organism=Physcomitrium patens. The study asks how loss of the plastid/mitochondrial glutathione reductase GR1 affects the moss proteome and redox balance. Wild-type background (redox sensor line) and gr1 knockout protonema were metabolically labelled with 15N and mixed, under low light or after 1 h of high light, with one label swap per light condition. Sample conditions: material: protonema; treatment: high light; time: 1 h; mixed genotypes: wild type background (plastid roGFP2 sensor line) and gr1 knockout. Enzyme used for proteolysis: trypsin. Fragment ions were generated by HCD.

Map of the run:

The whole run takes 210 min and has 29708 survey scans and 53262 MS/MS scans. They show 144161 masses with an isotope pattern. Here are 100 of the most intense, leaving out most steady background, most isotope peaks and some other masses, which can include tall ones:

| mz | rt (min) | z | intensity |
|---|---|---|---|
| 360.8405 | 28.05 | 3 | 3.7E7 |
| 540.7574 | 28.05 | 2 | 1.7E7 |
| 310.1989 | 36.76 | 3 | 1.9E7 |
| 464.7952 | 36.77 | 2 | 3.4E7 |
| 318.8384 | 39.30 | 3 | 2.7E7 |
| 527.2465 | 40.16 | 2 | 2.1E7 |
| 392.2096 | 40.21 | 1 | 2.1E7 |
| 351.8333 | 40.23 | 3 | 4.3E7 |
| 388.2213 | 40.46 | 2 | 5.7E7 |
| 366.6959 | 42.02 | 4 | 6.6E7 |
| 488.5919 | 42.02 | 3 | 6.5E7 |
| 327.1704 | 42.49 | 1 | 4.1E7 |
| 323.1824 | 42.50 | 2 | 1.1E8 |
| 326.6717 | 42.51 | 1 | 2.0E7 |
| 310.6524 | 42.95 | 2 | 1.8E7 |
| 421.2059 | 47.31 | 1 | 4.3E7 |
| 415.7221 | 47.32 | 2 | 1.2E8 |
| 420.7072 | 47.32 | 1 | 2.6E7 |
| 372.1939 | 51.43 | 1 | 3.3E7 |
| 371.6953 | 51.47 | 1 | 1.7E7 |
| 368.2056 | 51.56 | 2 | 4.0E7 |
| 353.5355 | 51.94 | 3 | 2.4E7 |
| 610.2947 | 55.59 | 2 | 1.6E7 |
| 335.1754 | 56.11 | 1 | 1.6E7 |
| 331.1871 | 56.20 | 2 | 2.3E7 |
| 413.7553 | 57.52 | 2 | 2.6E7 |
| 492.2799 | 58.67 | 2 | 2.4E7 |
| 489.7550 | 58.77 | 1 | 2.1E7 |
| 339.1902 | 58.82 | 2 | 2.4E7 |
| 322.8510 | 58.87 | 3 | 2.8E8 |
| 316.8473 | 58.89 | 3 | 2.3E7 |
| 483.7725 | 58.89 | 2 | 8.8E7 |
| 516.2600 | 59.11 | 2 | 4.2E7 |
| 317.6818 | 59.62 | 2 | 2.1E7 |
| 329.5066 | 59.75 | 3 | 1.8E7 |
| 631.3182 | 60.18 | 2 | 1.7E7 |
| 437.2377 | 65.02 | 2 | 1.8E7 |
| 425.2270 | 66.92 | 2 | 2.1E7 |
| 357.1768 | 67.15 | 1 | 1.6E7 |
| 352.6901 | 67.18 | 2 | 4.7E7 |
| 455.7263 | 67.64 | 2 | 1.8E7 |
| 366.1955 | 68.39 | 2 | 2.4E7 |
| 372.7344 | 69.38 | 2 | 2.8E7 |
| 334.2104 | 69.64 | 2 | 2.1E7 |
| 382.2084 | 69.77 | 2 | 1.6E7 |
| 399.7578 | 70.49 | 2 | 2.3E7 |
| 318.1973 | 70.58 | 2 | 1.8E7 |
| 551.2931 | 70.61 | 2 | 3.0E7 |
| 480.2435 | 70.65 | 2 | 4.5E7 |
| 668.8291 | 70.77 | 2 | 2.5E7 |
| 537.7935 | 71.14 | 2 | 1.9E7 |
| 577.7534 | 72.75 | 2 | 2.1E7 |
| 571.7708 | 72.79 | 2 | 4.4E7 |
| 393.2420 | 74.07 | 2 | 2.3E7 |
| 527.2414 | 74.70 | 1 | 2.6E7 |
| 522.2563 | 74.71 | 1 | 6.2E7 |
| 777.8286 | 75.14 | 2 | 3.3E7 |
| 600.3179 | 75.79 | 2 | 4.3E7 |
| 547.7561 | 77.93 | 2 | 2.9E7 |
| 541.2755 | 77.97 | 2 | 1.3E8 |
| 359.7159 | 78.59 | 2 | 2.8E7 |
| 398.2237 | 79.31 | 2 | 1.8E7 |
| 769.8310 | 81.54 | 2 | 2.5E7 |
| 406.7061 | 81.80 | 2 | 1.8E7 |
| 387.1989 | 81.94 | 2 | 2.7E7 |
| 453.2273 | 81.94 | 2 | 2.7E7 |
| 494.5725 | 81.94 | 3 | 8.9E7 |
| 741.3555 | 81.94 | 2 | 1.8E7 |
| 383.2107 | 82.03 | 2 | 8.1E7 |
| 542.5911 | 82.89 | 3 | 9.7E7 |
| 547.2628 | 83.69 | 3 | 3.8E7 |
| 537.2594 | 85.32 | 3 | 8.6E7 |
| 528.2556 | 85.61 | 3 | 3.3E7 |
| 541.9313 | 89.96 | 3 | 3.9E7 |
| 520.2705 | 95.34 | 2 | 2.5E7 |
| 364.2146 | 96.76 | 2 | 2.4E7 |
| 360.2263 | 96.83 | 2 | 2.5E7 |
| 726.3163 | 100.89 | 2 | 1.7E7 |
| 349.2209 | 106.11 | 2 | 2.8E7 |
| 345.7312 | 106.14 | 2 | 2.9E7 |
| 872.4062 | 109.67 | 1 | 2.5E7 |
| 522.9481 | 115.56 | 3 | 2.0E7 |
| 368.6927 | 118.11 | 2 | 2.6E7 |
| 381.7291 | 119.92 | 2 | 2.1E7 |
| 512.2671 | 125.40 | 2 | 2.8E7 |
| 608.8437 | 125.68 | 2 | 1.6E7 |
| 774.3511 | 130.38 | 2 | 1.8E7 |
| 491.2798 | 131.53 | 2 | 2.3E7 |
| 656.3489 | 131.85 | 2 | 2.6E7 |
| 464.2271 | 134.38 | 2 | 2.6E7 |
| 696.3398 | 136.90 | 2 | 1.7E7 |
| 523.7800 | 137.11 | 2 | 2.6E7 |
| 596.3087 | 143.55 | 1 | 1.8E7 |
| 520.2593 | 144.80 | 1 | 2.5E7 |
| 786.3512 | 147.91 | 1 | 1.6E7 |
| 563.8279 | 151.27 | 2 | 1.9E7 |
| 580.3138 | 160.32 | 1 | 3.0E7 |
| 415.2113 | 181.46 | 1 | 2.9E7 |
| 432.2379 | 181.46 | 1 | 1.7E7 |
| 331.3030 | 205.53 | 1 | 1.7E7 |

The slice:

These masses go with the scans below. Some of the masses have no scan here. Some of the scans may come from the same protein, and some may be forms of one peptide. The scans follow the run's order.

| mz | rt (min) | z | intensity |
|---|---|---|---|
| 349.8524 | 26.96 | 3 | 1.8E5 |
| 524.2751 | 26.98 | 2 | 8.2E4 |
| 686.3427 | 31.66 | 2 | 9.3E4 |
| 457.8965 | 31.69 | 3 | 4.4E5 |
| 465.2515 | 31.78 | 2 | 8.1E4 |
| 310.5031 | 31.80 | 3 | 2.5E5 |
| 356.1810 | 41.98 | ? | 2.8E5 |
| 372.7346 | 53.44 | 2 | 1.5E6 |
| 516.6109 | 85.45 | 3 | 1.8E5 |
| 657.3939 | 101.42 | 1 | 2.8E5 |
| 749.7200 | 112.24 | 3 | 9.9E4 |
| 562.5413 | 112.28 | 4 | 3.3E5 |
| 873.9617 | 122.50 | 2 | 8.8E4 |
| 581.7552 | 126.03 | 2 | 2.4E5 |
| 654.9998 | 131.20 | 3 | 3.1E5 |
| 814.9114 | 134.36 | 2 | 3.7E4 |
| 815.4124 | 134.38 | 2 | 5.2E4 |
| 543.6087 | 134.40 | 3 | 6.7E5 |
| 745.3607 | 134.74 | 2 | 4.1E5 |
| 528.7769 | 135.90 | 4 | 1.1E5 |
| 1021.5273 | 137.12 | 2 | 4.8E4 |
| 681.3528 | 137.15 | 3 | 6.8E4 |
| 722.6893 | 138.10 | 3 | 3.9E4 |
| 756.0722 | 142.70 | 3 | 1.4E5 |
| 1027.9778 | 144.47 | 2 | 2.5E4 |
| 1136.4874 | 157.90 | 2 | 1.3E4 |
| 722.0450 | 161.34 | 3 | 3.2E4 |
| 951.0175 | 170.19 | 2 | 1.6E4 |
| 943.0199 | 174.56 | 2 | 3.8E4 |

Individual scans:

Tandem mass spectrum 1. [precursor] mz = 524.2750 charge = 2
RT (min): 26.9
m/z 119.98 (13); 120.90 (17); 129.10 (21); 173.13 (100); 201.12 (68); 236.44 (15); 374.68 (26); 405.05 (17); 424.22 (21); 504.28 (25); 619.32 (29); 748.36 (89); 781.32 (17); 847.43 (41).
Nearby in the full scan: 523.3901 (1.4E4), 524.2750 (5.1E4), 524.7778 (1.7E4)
Explained peaks: 504.28 [y4]; 619.32 [y5]; 748.36 [y6]; 374.68 [y6(2+)]; 847.43 [y7]; 424.22 [y7(2+)]; 201.12 [b2]; 173.13 [a2]
Putative peptide: SLVEDSNKR
Estimated confidence: 0.99
From: AB hydrolase-1 domain-containing protein (LOC112275599, A0A2K1IJM0)

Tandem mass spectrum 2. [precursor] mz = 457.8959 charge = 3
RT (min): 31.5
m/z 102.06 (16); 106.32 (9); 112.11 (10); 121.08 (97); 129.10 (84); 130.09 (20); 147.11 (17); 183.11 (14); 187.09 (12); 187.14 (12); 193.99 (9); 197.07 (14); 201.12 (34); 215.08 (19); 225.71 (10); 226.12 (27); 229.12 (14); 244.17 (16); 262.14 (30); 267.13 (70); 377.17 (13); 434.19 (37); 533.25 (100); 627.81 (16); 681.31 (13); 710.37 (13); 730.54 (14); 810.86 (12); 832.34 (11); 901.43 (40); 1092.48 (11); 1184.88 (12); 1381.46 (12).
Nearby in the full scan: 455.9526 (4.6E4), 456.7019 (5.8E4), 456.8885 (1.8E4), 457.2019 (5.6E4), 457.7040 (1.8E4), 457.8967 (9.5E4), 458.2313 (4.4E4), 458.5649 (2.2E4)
Explained peaks: 147.11 [y1]; 262.14 [y2]; 377.17 [y3]; 434.19 [y4]; 901.43 [y9]; 229.12 [b2]; 710.37 [b7]; 129.10 [y1-H2O]; 130.09 [y1-NH3]; 627.81 [y12-H2O(2+)]; 201.12 [a2]; 102.06 [immonium E]
Putative peptide: VENKPAAEVGDDK
Estimated confidence: 0.99
From: GST N-terminal domain-containing protein (LOC112280458, A0A2K1KUA5)

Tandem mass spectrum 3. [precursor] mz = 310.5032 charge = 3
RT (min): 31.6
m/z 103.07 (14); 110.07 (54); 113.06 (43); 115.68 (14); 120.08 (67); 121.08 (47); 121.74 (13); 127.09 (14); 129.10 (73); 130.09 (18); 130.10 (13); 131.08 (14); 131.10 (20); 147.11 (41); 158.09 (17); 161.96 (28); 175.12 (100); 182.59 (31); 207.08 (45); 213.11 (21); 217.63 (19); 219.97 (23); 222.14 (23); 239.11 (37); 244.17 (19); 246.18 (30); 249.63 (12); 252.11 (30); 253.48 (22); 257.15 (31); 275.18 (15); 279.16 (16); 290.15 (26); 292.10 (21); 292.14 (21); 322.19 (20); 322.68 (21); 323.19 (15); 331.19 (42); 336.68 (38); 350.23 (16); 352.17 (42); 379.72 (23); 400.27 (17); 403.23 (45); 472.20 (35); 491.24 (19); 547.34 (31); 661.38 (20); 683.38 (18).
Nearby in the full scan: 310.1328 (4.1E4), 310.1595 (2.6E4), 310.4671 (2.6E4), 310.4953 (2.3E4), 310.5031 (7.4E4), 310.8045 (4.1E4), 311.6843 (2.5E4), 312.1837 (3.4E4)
Explained peaks: 147.11 [y1]; 244.17 [y2]; 400.27 [y3]; 547.34 [y4]; 661.38 [y5]; 331.19 [y5(2+)]; 379.72 [y6(2+)]; 253.48 [y6(3+)]; 129.10 [y1-H2O]; 130.09 [y1-NH3]; 322.68 [y5-NH3(2+)]; 120.08 [immonium F]
Putative peptide: NGPNFRPK
Estimated confidence: 0.99
From: GST N-terminal domain-containing protein (LOC112280458, A0A2K1KUA5)

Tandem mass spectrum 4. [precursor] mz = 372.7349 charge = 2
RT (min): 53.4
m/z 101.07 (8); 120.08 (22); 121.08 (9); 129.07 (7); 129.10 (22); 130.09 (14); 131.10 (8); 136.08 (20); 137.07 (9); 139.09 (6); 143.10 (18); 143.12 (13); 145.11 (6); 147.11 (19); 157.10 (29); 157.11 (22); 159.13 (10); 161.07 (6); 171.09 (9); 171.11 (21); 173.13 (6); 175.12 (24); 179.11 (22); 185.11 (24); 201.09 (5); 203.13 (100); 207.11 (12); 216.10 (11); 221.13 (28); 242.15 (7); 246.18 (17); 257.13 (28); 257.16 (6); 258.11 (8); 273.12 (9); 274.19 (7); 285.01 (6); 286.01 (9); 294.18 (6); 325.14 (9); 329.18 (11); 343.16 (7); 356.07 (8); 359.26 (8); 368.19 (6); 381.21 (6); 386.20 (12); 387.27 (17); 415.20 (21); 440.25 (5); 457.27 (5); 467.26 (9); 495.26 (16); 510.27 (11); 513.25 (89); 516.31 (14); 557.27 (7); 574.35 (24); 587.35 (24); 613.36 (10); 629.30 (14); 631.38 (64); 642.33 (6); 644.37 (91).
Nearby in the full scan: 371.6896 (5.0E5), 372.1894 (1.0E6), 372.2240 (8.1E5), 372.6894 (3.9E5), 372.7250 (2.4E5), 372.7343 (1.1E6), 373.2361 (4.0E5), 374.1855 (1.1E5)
Explained peaks: 147.11 [y1]; 246.18 [y2]; 359.26 [y3]; 574.35 [y6]; 631.38 [y7]; 171.11 [b2]; 386.20 [b5]; 129.10 [y1-H2O]; 130.09 [y1-NH3]; 613.36 [y7-H2O]; 368.19 [b5-H2O]; 143.12 [a2]
Putative peptide: LGSGALVK
Estimated confidence: 0.95
From: GST N-terminal domain-containing protein (LOC112280458, A0A2K1KUA5)

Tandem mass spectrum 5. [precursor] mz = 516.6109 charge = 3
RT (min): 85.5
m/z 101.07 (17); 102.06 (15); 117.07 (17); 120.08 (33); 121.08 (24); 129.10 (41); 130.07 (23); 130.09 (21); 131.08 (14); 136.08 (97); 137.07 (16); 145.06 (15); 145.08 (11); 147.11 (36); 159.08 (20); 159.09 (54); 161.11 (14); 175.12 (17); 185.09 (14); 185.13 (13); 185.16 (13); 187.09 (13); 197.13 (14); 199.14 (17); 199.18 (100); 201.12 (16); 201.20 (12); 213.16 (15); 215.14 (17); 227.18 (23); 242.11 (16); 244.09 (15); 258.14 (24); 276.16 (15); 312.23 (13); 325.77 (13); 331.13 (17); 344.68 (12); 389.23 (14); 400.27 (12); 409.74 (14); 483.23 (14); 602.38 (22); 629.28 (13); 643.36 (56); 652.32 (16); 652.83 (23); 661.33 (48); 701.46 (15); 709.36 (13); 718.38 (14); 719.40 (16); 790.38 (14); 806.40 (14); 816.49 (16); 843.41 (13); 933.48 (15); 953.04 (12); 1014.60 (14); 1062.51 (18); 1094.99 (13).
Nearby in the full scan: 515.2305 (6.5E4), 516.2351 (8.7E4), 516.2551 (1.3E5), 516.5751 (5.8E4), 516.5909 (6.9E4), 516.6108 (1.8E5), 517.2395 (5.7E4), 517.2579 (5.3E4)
Explained peaks: 147.11 [y1]; 276.16 [y2]; 719.40 [y6]; 409.74 [y7(2+)]; 933.48 [y8]; 661.33 [y12(2+)]; 227.18 [b2]; 129.10 [y1-H2O]; 130.09 [y1-NH3]; 258.14 [y2-H2O]; 652.32 [y12-H2O(2+)]; 709.36 [y13-NH3(2+)]; 199.18 [a2]; 102.06 [immonium E]
Putative peptide: LLGTTEDVKSEVEK
Estimated confidence: 0.99
From: tRNA-binding domain-containing protein (LOC112292310, A9SCW0)

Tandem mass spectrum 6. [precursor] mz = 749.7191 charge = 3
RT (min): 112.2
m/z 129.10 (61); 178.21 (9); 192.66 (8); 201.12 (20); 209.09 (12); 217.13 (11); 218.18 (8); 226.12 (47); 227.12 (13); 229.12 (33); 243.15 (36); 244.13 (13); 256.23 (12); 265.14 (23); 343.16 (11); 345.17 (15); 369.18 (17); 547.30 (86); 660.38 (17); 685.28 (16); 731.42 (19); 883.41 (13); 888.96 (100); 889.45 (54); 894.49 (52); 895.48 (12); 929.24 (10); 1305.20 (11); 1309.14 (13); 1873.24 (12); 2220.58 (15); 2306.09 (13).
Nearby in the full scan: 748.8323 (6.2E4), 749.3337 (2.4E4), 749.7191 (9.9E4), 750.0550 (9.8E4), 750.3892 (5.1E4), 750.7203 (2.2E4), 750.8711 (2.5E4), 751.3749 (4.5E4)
Explained peaks: 547.30 [y5]; 660.38 [y6]; 731.42 [y7]; 894.49 [y8]; 888.96 [y17(2+)]; 229.12 [b2]; 343.16 [b3]; 201.12 [a2]; 243.15 [NK internal]; 244.13 [DK internal]; 369.18 [PAAE internal]
Putative peptide: VENKPAAEVGDDKYAIPFAGR
Estimated confidence: 0.90
From: GST N-terminal domain-containing protein (LOC112280458, A0A2K1KUA5)

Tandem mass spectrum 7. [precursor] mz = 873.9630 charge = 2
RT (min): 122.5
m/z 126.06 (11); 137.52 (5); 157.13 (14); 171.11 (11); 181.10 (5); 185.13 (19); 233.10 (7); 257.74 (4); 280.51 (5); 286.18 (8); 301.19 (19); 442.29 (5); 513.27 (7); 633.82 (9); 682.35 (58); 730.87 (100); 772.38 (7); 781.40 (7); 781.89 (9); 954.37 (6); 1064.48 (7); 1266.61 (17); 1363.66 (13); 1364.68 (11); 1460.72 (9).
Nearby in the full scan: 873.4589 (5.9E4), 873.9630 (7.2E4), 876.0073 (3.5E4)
Explained peaks: 301.19 [y3]; 513.27 [y5]; 1266.61 [y12]; 633.82 [y12(2+)]; 1363.66 [y13]; 682.35 [y13(2+)]; 1460.72 [y14]; 730.87 [y14(2+)]; 781.40 [y15(2+)]; 185.13 [b2]; 286.18 [b3]; 772.38 [y15-H2O(2+)]; 157.13 [a2]; 781.89 [y15(2+) isotope]
Putative peptide: AITPPPVNELNSPDGPK at M+1
Estimated confidence: 0.90
From: AB hydrolase-1 domain-containing protein (LOC112275599, A0A2K1IJM0)

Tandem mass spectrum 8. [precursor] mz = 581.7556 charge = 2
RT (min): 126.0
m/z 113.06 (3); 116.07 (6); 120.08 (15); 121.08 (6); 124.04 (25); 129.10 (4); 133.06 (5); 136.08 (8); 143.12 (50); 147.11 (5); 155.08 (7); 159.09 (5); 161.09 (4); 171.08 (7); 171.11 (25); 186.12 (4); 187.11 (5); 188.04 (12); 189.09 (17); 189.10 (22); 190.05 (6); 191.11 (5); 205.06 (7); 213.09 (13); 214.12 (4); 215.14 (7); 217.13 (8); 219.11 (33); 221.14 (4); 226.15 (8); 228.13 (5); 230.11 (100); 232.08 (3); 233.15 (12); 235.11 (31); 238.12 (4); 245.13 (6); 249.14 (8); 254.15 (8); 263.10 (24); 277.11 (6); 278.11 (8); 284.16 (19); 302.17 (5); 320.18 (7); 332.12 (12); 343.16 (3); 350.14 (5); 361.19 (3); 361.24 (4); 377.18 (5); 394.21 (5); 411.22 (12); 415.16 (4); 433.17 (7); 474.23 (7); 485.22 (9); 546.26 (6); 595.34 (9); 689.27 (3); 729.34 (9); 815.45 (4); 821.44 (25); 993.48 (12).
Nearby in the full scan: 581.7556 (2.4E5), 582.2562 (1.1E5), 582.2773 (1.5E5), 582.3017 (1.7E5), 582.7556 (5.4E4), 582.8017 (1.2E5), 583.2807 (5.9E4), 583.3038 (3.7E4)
Explained peaks: 133.06 [y1]; 230.11 [y2]; 377.18 [y3]; 474.23 [y4]; 205.06 [b2]; 689.27 [b7]; 213.09 [y2-NH3]; 238.12 [b3-CH4SO]; 394.21 [b5-CH4SO]; 254.15 [PGV internal]; 485.22 [PGVC[+57.0215]A internal]; 120.08 [immonium F]
Putative peptide: GM[+15.9949]PGVC[+57.0215]APFPN
Estimated confidence: 0.99
From: Chlorophyll a-b binding protein, chloroplastic (LOC112286823, A9TED6)

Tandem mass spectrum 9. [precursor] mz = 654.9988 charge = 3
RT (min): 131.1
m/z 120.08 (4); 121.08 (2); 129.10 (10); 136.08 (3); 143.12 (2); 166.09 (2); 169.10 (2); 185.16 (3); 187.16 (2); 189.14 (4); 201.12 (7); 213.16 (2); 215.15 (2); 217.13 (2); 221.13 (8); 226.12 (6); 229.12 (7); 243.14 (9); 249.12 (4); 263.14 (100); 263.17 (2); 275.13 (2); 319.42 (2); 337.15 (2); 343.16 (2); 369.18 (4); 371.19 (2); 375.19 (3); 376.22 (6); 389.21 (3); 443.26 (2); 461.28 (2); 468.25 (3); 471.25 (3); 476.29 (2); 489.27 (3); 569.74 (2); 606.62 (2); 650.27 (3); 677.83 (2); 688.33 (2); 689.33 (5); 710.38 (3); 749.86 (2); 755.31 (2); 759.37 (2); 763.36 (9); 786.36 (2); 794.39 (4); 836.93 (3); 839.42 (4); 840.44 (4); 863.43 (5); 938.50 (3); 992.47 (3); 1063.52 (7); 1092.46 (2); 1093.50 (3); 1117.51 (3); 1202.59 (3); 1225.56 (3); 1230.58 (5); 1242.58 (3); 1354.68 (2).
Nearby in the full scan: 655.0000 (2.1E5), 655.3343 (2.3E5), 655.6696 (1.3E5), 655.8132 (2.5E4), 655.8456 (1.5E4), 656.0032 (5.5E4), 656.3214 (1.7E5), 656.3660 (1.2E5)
Compared with scan 6, this peptide measures about 284.16 Da lighter. The peaks in common include scan 6's b2 and b3. Moved by the same mass: that scan's y5 to 263.14 (y2 here), y6 to 376.22 (y3 here).
Explained peaks: 166.09 [y1]; 263.14 [y2]; 376.22 [y3]; 229.12 [b2]; 343.16 [b3]; 471.25 [b4]; 710.38 [b7]; 839.42 [b8]; 938.50 [b9]; 1225.56 [b12]; 794.39 [b15(2+)]; 689.33 [y13-H2O(2+)]; 1093.50 [b11-NH3]; 749.86 [b14-H2O(2+)]; 201.12 [a2]; 169.10 [PA internal]; 243.14 [NK internal]; 369.18 [PAAE internal]; 468.25 [PAAEV internal]; 476.29 [KYAI internal]; 120.08 [immonium F]; 136.08 [immonium Y]
Putative peptide: VENKPAAEVGDDKYAIPF
Estimated confidence: 0.99
From: GST N-terminal domain-containing protein (LOC112280458, A0A2K1KUA5)

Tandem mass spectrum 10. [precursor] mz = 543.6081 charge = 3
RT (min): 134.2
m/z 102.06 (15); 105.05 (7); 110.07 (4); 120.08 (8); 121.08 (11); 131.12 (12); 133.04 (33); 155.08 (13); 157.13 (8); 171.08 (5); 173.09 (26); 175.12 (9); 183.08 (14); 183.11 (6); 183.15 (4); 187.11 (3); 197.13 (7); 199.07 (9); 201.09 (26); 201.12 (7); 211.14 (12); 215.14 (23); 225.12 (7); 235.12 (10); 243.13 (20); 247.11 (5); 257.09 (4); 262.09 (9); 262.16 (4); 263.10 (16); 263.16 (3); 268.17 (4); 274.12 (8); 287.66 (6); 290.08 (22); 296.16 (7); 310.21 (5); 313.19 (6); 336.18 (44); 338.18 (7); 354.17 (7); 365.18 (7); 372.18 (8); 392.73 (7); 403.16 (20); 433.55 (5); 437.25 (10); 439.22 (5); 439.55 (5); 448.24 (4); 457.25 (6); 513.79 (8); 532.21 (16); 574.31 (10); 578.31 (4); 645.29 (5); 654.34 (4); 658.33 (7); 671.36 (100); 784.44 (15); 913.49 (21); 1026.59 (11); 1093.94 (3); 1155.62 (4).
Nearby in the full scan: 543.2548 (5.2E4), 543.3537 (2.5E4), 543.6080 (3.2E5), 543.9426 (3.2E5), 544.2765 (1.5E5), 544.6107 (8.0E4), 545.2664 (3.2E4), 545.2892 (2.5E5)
Explained peaks: 175.12 [y1]; 338.18 [y2]; 437.25 [y3]; 574.31 [y4]; 287.66 [y4(2+)]; 671.36 [y5]; 336.18 [y5(2+)]; 784.44 [y6]; 392.73 [y6(2+)]; 913.49 [y7]; 457.25 [y7(2+)]; 513.79 [y8(2+)]; 1155.62 [y9]; 578.31 [y9(2+)]; 658.33 [y10(2+)]; 439.22 [y10(3+)]; 201.09 [b2]; 654.34 [y5-NH3]; 183.08 [b2-H2O]; 296.16 [b3-H2O]; 102.06 [a1]; 173.09 [a2]; 183.15 [IP-CO internal]; 211.14 [IP internal]; 215.14 [EL-CO internal]; 225.12 [EL-H2O internal]; 235.12 [PH internal]; 243.13 [EL internal]; 262.09 [C[+57.0215]E-CO internal]; 274.12 [LC[+57.0215] internal]; 290.08 [C[+57.0215]E internal]; 354.17 [ELE-H2O internal]; 372.18 [ELE internal]; 403.16 [LC[+57.0215]E internal]; 532.21 [C[+57.0215]ELE internal]; 110.07 [immonium H]; 133.04 [immonium C(cam)]; 439.55 [y10(3+) isotope]
Putative peptide: EALC[+57.0215]ELEIPHVYR
Estimated confidence: 0.99
From: GST N-terminal domain-containing protein (LOC112280458, A0A2K1KUA5)

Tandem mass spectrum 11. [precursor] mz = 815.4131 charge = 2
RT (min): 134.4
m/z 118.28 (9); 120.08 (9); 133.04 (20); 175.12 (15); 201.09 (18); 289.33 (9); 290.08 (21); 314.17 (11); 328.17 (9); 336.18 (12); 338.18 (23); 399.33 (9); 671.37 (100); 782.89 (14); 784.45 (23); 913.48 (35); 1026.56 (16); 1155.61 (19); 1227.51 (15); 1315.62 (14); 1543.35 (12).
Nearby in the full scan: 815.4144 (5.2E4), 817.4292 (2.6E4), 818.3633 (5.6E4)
Explained peaks: 175.12 [y1]; 338.18 [y2]; 671.37 [y5]; 784.45 [y6]; 913.48 [y7]; 1026.56 [y8]; 1155.61 [y9]; 201.09 [b2]; 314.17 [b3]; 290.08 [C[+57.0215]E internal]; 133.04 [immonium C(cam)]
Putative peptide: EALC[+57.0215]ELEIPHVYR at M+1
Estimated confidence: 0.99
From: GST N-terminal domain-containing protein (LOC112280458, A0A2K1KUA5)

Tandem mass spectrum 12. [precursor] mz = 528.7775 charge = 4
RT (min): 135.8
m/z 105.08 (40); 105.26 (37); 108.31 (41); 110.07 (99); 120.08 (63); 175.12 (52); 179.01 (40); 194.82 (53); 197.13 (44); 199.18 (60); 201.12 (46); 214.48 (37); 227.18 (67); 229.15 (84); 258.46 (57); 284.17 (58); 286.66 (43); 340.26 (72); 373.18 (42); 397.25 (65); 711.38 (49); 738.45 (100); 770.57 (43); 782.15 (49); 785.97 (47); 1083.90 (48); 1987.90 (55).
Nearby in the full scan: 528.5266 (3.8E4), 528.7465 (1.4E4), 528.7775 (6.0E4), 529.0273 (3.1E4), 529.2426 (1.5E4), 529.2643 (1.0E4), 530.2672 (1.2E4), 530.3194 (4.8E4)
Explained peaks: 284.17 [y2]; 397.25 [y3]; 738.45 [y6]; 373.18 [b3]; 340.26 [IIL internal]; 110.07 [immonium H]
Putative peptide: TDRPM[+15.9949]ETQLDAVDIILHK at M+1
Estimated confidence: 0.60
From: Uncharacterized protein (LOC112287700, A0A7I4EYT0), if the peptide is right

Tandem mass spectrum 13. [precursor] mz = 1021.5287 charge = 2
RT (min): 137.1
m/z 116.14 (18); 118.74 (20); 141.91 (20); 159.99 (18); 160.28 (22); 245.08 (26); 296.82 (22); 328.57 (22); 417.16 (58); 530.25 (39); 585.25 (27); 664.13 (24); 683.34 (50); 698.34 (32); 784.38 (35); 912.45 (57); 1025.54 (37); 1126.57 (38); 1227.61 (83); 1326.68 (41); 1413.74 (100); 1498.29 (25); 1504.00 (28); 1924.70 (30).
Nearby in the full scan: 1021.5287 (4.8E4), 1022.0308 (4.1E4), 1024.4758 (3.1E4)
Explained peaks: 683.34 [y6]; 784.38 [y7]; 912.45 [y8]; 1025.54 [y9]; 1126.57 [y10]; 1227.61 [y11]; 1326.68 [y12]; 1413.74 [y13]; 417.16 [b4]; 530.25 [b5]; 698.34 [b7-H2O]; 245.08 [DE internal]
Putative peptide: ATDEIVSVTTIQTPNPAER
Estimated confidence: 0.99
From: Uncharacterized protein (LOC112287700, A0A7I4EYT0)

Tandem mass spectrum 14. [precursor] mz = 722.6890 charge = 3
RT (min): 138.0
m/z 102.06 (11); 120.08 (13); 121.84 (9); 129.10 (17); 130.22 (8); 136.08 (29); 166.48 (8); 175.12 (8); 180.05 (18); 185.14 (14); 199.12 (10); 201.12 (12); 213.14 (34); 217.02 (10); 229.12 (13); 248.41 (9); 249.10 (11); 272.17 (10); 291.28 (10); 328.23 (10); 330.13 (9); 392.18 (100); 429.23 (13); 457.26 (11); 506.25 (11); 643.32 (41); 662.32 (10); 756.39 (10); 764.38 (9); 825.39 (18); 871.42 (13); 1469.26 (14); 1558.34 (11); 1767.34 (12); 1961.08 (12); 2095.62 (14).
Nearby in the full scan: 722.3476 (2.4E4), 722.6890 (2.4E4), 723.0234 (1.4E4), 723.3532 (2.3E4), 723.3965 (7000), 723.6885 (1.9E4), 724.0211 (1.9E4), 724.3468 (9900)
Explained peaks: 175.12 [y1]; 272.17 [y2]; 457.26 [y4]; 643.32 [y6]; 756.39 [y7]; 871.42 [y8]; 662.32 [b7]; 825.39 [b8]; 102.06 [immonium E]; 136.08 [immonium Y]
Putative peptide: HPGADALYVEEIDIGEANPR
Estimated confidence: 0.90
From: tRNA-binding domain-containing protein (LOC112292310, A9SCW0)

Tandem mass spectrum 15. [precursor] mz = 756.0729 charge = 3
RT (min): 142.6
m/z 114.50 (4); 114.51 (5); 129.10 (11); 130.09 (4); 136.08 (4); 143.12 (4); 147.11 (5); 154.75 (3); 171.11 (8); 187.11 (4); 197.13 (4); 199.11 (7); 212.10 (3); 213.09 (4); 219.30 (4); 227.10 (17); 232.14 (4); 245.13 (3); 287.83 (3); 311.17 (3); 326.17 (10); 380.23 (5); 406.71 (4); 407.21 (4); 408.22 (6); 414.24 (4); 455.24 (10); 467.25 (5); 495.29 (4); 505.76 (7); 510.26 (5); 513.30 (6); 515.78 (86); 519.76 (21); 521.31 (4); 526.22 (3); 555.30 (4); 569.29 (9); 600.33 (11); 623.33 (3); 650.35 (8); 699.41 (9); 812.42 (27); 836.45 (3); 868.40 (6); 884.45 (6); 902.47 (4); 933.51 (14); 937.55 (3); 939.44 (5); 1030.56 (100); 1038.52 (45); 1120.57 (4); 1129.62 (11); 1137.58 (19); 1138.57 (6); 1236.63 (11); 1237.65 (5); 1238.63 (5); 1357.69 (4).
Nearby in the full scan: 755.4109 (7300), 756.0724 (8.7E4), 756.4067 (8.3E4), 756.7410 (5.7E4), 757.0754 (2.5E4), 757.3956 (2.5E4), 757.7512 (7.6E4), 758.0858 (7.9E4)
Explained peaks: 147.11 [y1]; 510.26 [y4]; 623.33 [y5]; 836.45 [y7]; 933.51 [y8]; 467.25 [y8(2+)]; 1030.56 [y9]; 515.78 [y9(2+)]; 1129.62 [y10]; 171.11 [b2]; 414.24 [b4]; 513.30 [b5]; 600.33 [b6]; 812.42 [b8]; 406.71 [b8(2+)]; 455.24 [b9(2+)]; 1038.52 [b10]; 519.76 [b10(2+)]; 1137.58 [b11]; 569.29 [b11(2+)]; 1236.63 [b12]; 129.10 [y1-H2O]; 130.09 [y1-NH3]; 199.11 [b4-NH3(2+)]; 495.29 [b5-H2O]; 1120.57 [b11-NH3]; 143.12 [a2]; 187.11 [VS internal]; 197.13 [VP internal]; 212.10 [PN internal]; 213.09 [PD internal]; 227.10 [PE internal]; 311.17 [PNV internal]; 326.17 [PEV internal]; 408.22 [VPPN internal]; 521.31 [PPNVL internal]; 650.35 [PPNVLE internal]; 136.08 [immonium Y]
Putative peptide: VADKVSPDPEVVPPNVLEYAK
Estimated confidence: 0.99
From: Chlorophyll a-b binding protein, chloroplastic (LOC112286823, A9TED6)

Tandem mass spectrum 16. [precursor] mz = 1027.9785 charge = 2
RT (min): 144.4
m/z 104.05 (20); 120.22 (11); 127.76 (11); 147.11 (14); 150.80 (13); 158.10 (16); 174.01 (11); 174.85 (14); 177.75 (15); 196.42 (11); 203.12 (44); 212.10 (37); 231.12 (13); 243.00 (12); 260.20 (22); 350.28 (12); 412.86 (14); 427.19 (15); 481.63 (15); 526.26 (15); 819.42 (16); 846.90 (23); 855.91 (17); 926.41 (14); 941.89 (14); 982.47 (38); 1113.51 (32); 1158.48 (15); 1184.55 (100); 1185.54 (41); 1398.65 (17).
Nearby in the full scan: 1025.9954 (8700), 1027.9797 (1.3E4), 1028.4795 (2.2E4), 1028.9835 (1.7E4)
Explained peaks: 147.11 [y1]; 260.20 [y2]; 819.42 [y7]; 982.47 [y8]; 1113.51 [y9]; 1184.55 [y10]; 231.12 [b2]; 846.90 [y15-NH3(2+)]; 203.12 [a2]; 212.10 [PN internal]; 427.19 [PNTN internal]; 526.26 [PNTNV internal]; 104.05 [immonium M]
Putative peptide: MVDPNTNVAMYESDDIIK
Estimated confidence: 0.90
From: GST N-terminal domain-containing protein (LOC112280458, A0A2K1KUA5)

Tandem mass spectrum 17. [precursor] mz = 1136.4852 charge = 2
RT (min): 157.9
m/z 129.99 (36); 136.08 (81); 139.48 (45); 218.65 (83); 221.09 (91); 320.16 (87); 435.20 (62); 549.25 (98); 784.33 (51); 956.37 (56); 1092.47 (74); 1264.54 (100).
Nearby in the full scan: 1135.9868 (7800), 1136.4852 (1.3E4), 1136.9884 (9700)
Explained peaks: 435.20 [y3]; 549.25 [y4]; 1092.47 [y9]; 1264.54 [y11]; 221.09 [b2]; 320.16 [b3]; 136.08 [immonium Y]
Putative peptide: YGVYDFDFTAEDGEINC[+57.0215]QK at M+1
Estimated confidence: 0.90
From: ADF-H domain-containing protein (LOC112278178, A9TF31)

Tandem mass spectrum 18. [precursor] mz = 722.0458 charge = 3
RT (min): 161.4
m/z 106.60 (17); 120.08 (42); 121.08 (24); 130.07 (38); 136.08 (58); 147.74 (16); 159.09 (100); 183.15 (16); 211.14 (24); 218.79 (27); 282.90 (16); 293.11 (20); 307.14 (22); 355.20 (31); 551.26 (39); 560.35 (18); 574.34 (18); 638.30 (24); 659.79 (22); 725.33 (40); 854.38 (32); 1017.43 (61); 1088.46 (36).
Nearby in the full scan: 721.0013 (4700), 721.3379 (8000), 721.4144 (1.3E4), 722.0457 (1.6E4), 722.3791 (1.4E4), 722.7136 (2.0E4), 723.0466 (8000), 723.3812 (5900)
Explained peaks: 307.14 [y2]; 551.26 [y4]; 638.30 [y5]; 725.33 [y6]; 854.38 [y7]; 1017.43 [y8]; 1088.46 [y9]; 211.14 [b2]; 574.34 [b10(2+)]; 183.15 [a2]; 293.11 [YE internal]; 355.20 [PEK internal]; 120.08 [immonium F]; 136.08 [immonium Y]; 159.09 [immonium W]
Putative peptide: LPEKPLVLWAYESSPFC[+57.0215]K
Estimated confidence: 0.90
From: GST N-terminal domain-containing protein (LOC112280458, A0A2K1KUA5)

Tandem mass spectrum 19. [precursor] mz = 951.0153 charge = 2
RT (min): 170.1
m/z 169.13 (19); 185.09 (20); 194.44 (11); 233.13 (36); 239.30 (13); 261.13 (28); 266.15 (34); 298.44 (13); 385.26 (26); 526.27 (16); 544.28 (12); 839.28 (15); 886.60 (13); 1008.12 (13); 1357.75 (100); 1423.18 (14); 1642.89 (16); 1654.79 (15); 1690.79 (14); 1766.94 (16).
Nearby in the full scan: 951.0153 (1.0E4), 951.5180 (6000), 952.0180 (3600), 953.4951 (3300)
Explained peaks: 385.26 [y3]; 1357.75 [y12]; 261.13 [b2]; 544.28 [b5]; 526.27 [b5-H2O]; 233.13 [a2]; 185.09 [PS internal]
Putative peptide: M[+15.9949]LPSVPTSNDLVFVPLR
Estimated confidence: 0.60
From: Uncharacterized protein (LOC112287700, A0A7I4EYT0), if the peptide is right

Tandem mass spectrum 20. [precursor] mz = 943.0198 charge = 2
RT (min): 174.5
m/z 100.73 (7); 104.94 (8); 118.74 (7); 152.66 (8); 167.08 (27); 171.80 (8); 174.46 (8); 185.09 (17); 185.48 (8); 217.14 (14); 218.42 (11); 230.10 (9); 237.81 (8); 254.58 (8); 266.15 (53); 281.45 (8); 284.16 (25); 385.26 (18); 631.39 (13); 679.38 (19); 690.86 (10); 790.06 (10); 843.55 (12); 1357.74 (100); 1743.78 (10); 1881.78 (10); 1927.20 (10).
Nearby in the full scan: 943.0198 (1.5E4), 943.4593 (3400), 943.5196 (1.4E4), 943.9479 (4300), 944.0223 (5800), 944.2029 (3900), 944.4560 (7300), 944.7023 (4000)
Explained peaks: 385.26 [y3]; 631.39 [y5]; 843.55 [y7]; 1357.74 [y12]; 679.38 [y12(2+)]; 217.14 [a2]; 266.15 [PSV-H2O internal]; 284.16 [PSV internal]
Putative peptide: MLPSVPTSNDLVFVPLR
Estimated confidence: 0.90
From: Uncharacterized protein (LOC112287700, A0A7I4EYT0)

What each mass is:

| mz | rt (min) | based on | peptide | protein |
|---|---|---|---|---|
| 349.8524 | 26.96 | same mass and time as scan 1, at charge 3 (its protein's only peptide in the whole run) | SLVEDSNKR | AB hydrolase-1 domain-containing protein (A0A2K1IJM0) (rests on one peptide) |
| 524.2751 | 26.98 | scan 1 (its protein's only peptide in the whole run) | SLVEDSNKR | AB hydrolase-1 domain-containing protein (A0A2K1IJM0) (rests on one peptide) |
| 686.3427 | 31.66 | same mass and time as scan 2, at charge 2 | VENKPAAEVGDDK | GST N-terminal domain-containing protein (A0A2K1KUA5) |
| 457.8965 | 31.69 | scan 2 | VENKPAAEVGDDK | GST N-terminal domain-containing protein (A0A2K1KUA5) |
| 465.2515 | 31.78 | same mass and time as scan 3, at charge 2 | NGPNFRPK | GST N-terminal domain-containing protein (A0A2K1KUA5) |
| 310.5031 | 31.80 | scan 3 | NGPNFRPK | GST N-terminal domain-containing protein (A0A2K1KUA5) |
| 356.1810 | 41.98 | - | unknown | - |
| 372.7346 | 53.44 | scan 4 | LGSGALVK | GST N-terminal domain-containing protein (A0A2K1KUA5) |
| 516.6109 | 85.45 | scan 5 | LLGTTEDVKSEVEK | tRNA-binding domain-containing protein (A9SCW0) |
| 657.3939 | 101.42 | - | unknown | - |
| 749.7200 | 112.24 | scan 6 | VENKPAAEVGDDKYAIPFAGR | GST N-terminal domain-containing protein (A0A2K1KUA5) |
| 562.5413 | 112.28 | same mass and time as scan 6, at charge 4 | VENKPAAEVGDDKYAIPFAGR | GST N-terminal domain-containing protein (A0A2K1KUA5) |
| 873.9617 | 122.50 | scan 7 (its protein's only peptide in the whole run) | AITPPPVNELNSPDGPK at M+1 | AB hydrolase-1 domain-containing protein (A0A2K1IJM0) (rests on one peptide) |
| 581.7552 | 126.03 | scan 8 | GM[+15.9949]PGVC[+57.0215]APFPN | Chlorophyll a-b binding protein, chloroplastic (A9TED6) |
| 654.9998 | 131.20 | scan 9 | VENKPAAEVGDDKYAIPF | GST N-terminal domain-containing protein (A0A2K1KUA5) |
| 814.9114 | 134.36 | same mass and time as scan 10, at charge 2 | EALC[+57.0215]ELEIPHVYR | GST N-terminal domain-containing protein (A0A2K1KUA5) |
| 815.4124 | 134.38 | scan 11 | EALC[+57.0215]ELEIPHVYR at M+1 | GST N-terminal domain-containing protein (A0A2K1KUA5) |
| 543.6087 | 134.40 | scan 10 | EALC[+57.0215]ELEIPHVYR | GST N-terminal domain-containing protein (A0A2K1KUA5) |
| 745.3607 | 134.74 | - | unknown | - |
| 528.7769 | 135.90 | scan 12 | TDRPM[+15.9949]ETQLDAVDIILHK at M+1 (uncertain) | Uncharacterized protein (A0A7I4EYT0), if the peptide is right |
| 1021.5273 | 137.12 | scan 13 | ATDEIVSVTTIQTPNPAER | Uncharacterized protein (A0A7I4EYT0) |
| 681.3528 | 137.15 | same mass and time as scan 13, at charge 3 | ATDEIVSVTTIQTPNPAER | Uncharacterized protein (A0A7I4EYT0) |
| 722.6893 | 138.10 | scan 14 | HPGADALYVEEIDIGEANPR | tRNA-binding domain-containing protein (A9SCW0) |
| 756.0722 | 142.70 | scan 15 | VADKVSPDPEVVPPNVLEYAK | Chlorophyll a-b binding protein, chloroplastic (A9TED6) |
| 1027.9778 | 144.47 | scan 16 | MVDPNTNVAMYESDDIIK | GST N-terminal domain-containing protein (A0A2K1KUA5) |
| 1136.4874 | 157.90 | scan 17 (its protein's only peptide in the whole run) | YGVYDFDFTAEDGEINC[+57.0215]QK at M+1 | ADF-H domain-containing protein (A9TF31) (rests on one peptide) |
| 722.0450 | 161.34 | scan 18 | LPEKPLVLWAYESSPFC[+57.0215]K | GST N-terminal domain-containing protein (A0A2K1KUA5) |
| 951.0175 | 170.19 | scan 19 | M[+15.9949]LPSVPTSNDLVFVPLR (uncertain) | Uncharacterized protein (A0A7I4EYT0), if the peptide is right |
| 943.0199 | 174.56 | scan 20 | MLPSVPTSNDLVFVPLR | Uncharacterized protein (A0A7I4EYT0) |

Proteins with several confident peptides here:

- Scans 1 and 7: 2 peptides of AB hydrolase-1 domain-containing protein (LOC112275599, A0A2K1IJM0). These scans cover residues 52-68 and 367-375 of its 379 residues.
- Scans 2, 3, 4, 6, 9, 10, 11, 16 and 18: 8 peptides of GST N-terminal domain-containing protein (LOC112280458, A0A2K1KUA5). These scans cover residues 101-108, 112-132, 181-188, 201-218, 262-279 and 283-295 of its 347 residues.
- Scans 5 and 14: 2 peptides of tRNA-binding domain-containing protein (LOC112292310, A9SCW0). These scans cover residues 50-63 and 223-242 of its 367 residues.
- Scans 8 and 15: 2 peptides of Chlorophyll a-b binding protein, chloroplastic (LOC112286823, A9TED6). These scans cover residues 37-68 of its 244 residues.
- Scans 13 and 20: 2 peptides of Uncharacterized protein (LOC112287700, A0A7I4EYT0). These scans cover residues 192-208 and 227-245 of its 512 residues. Scans 12 and 19 may belong here too.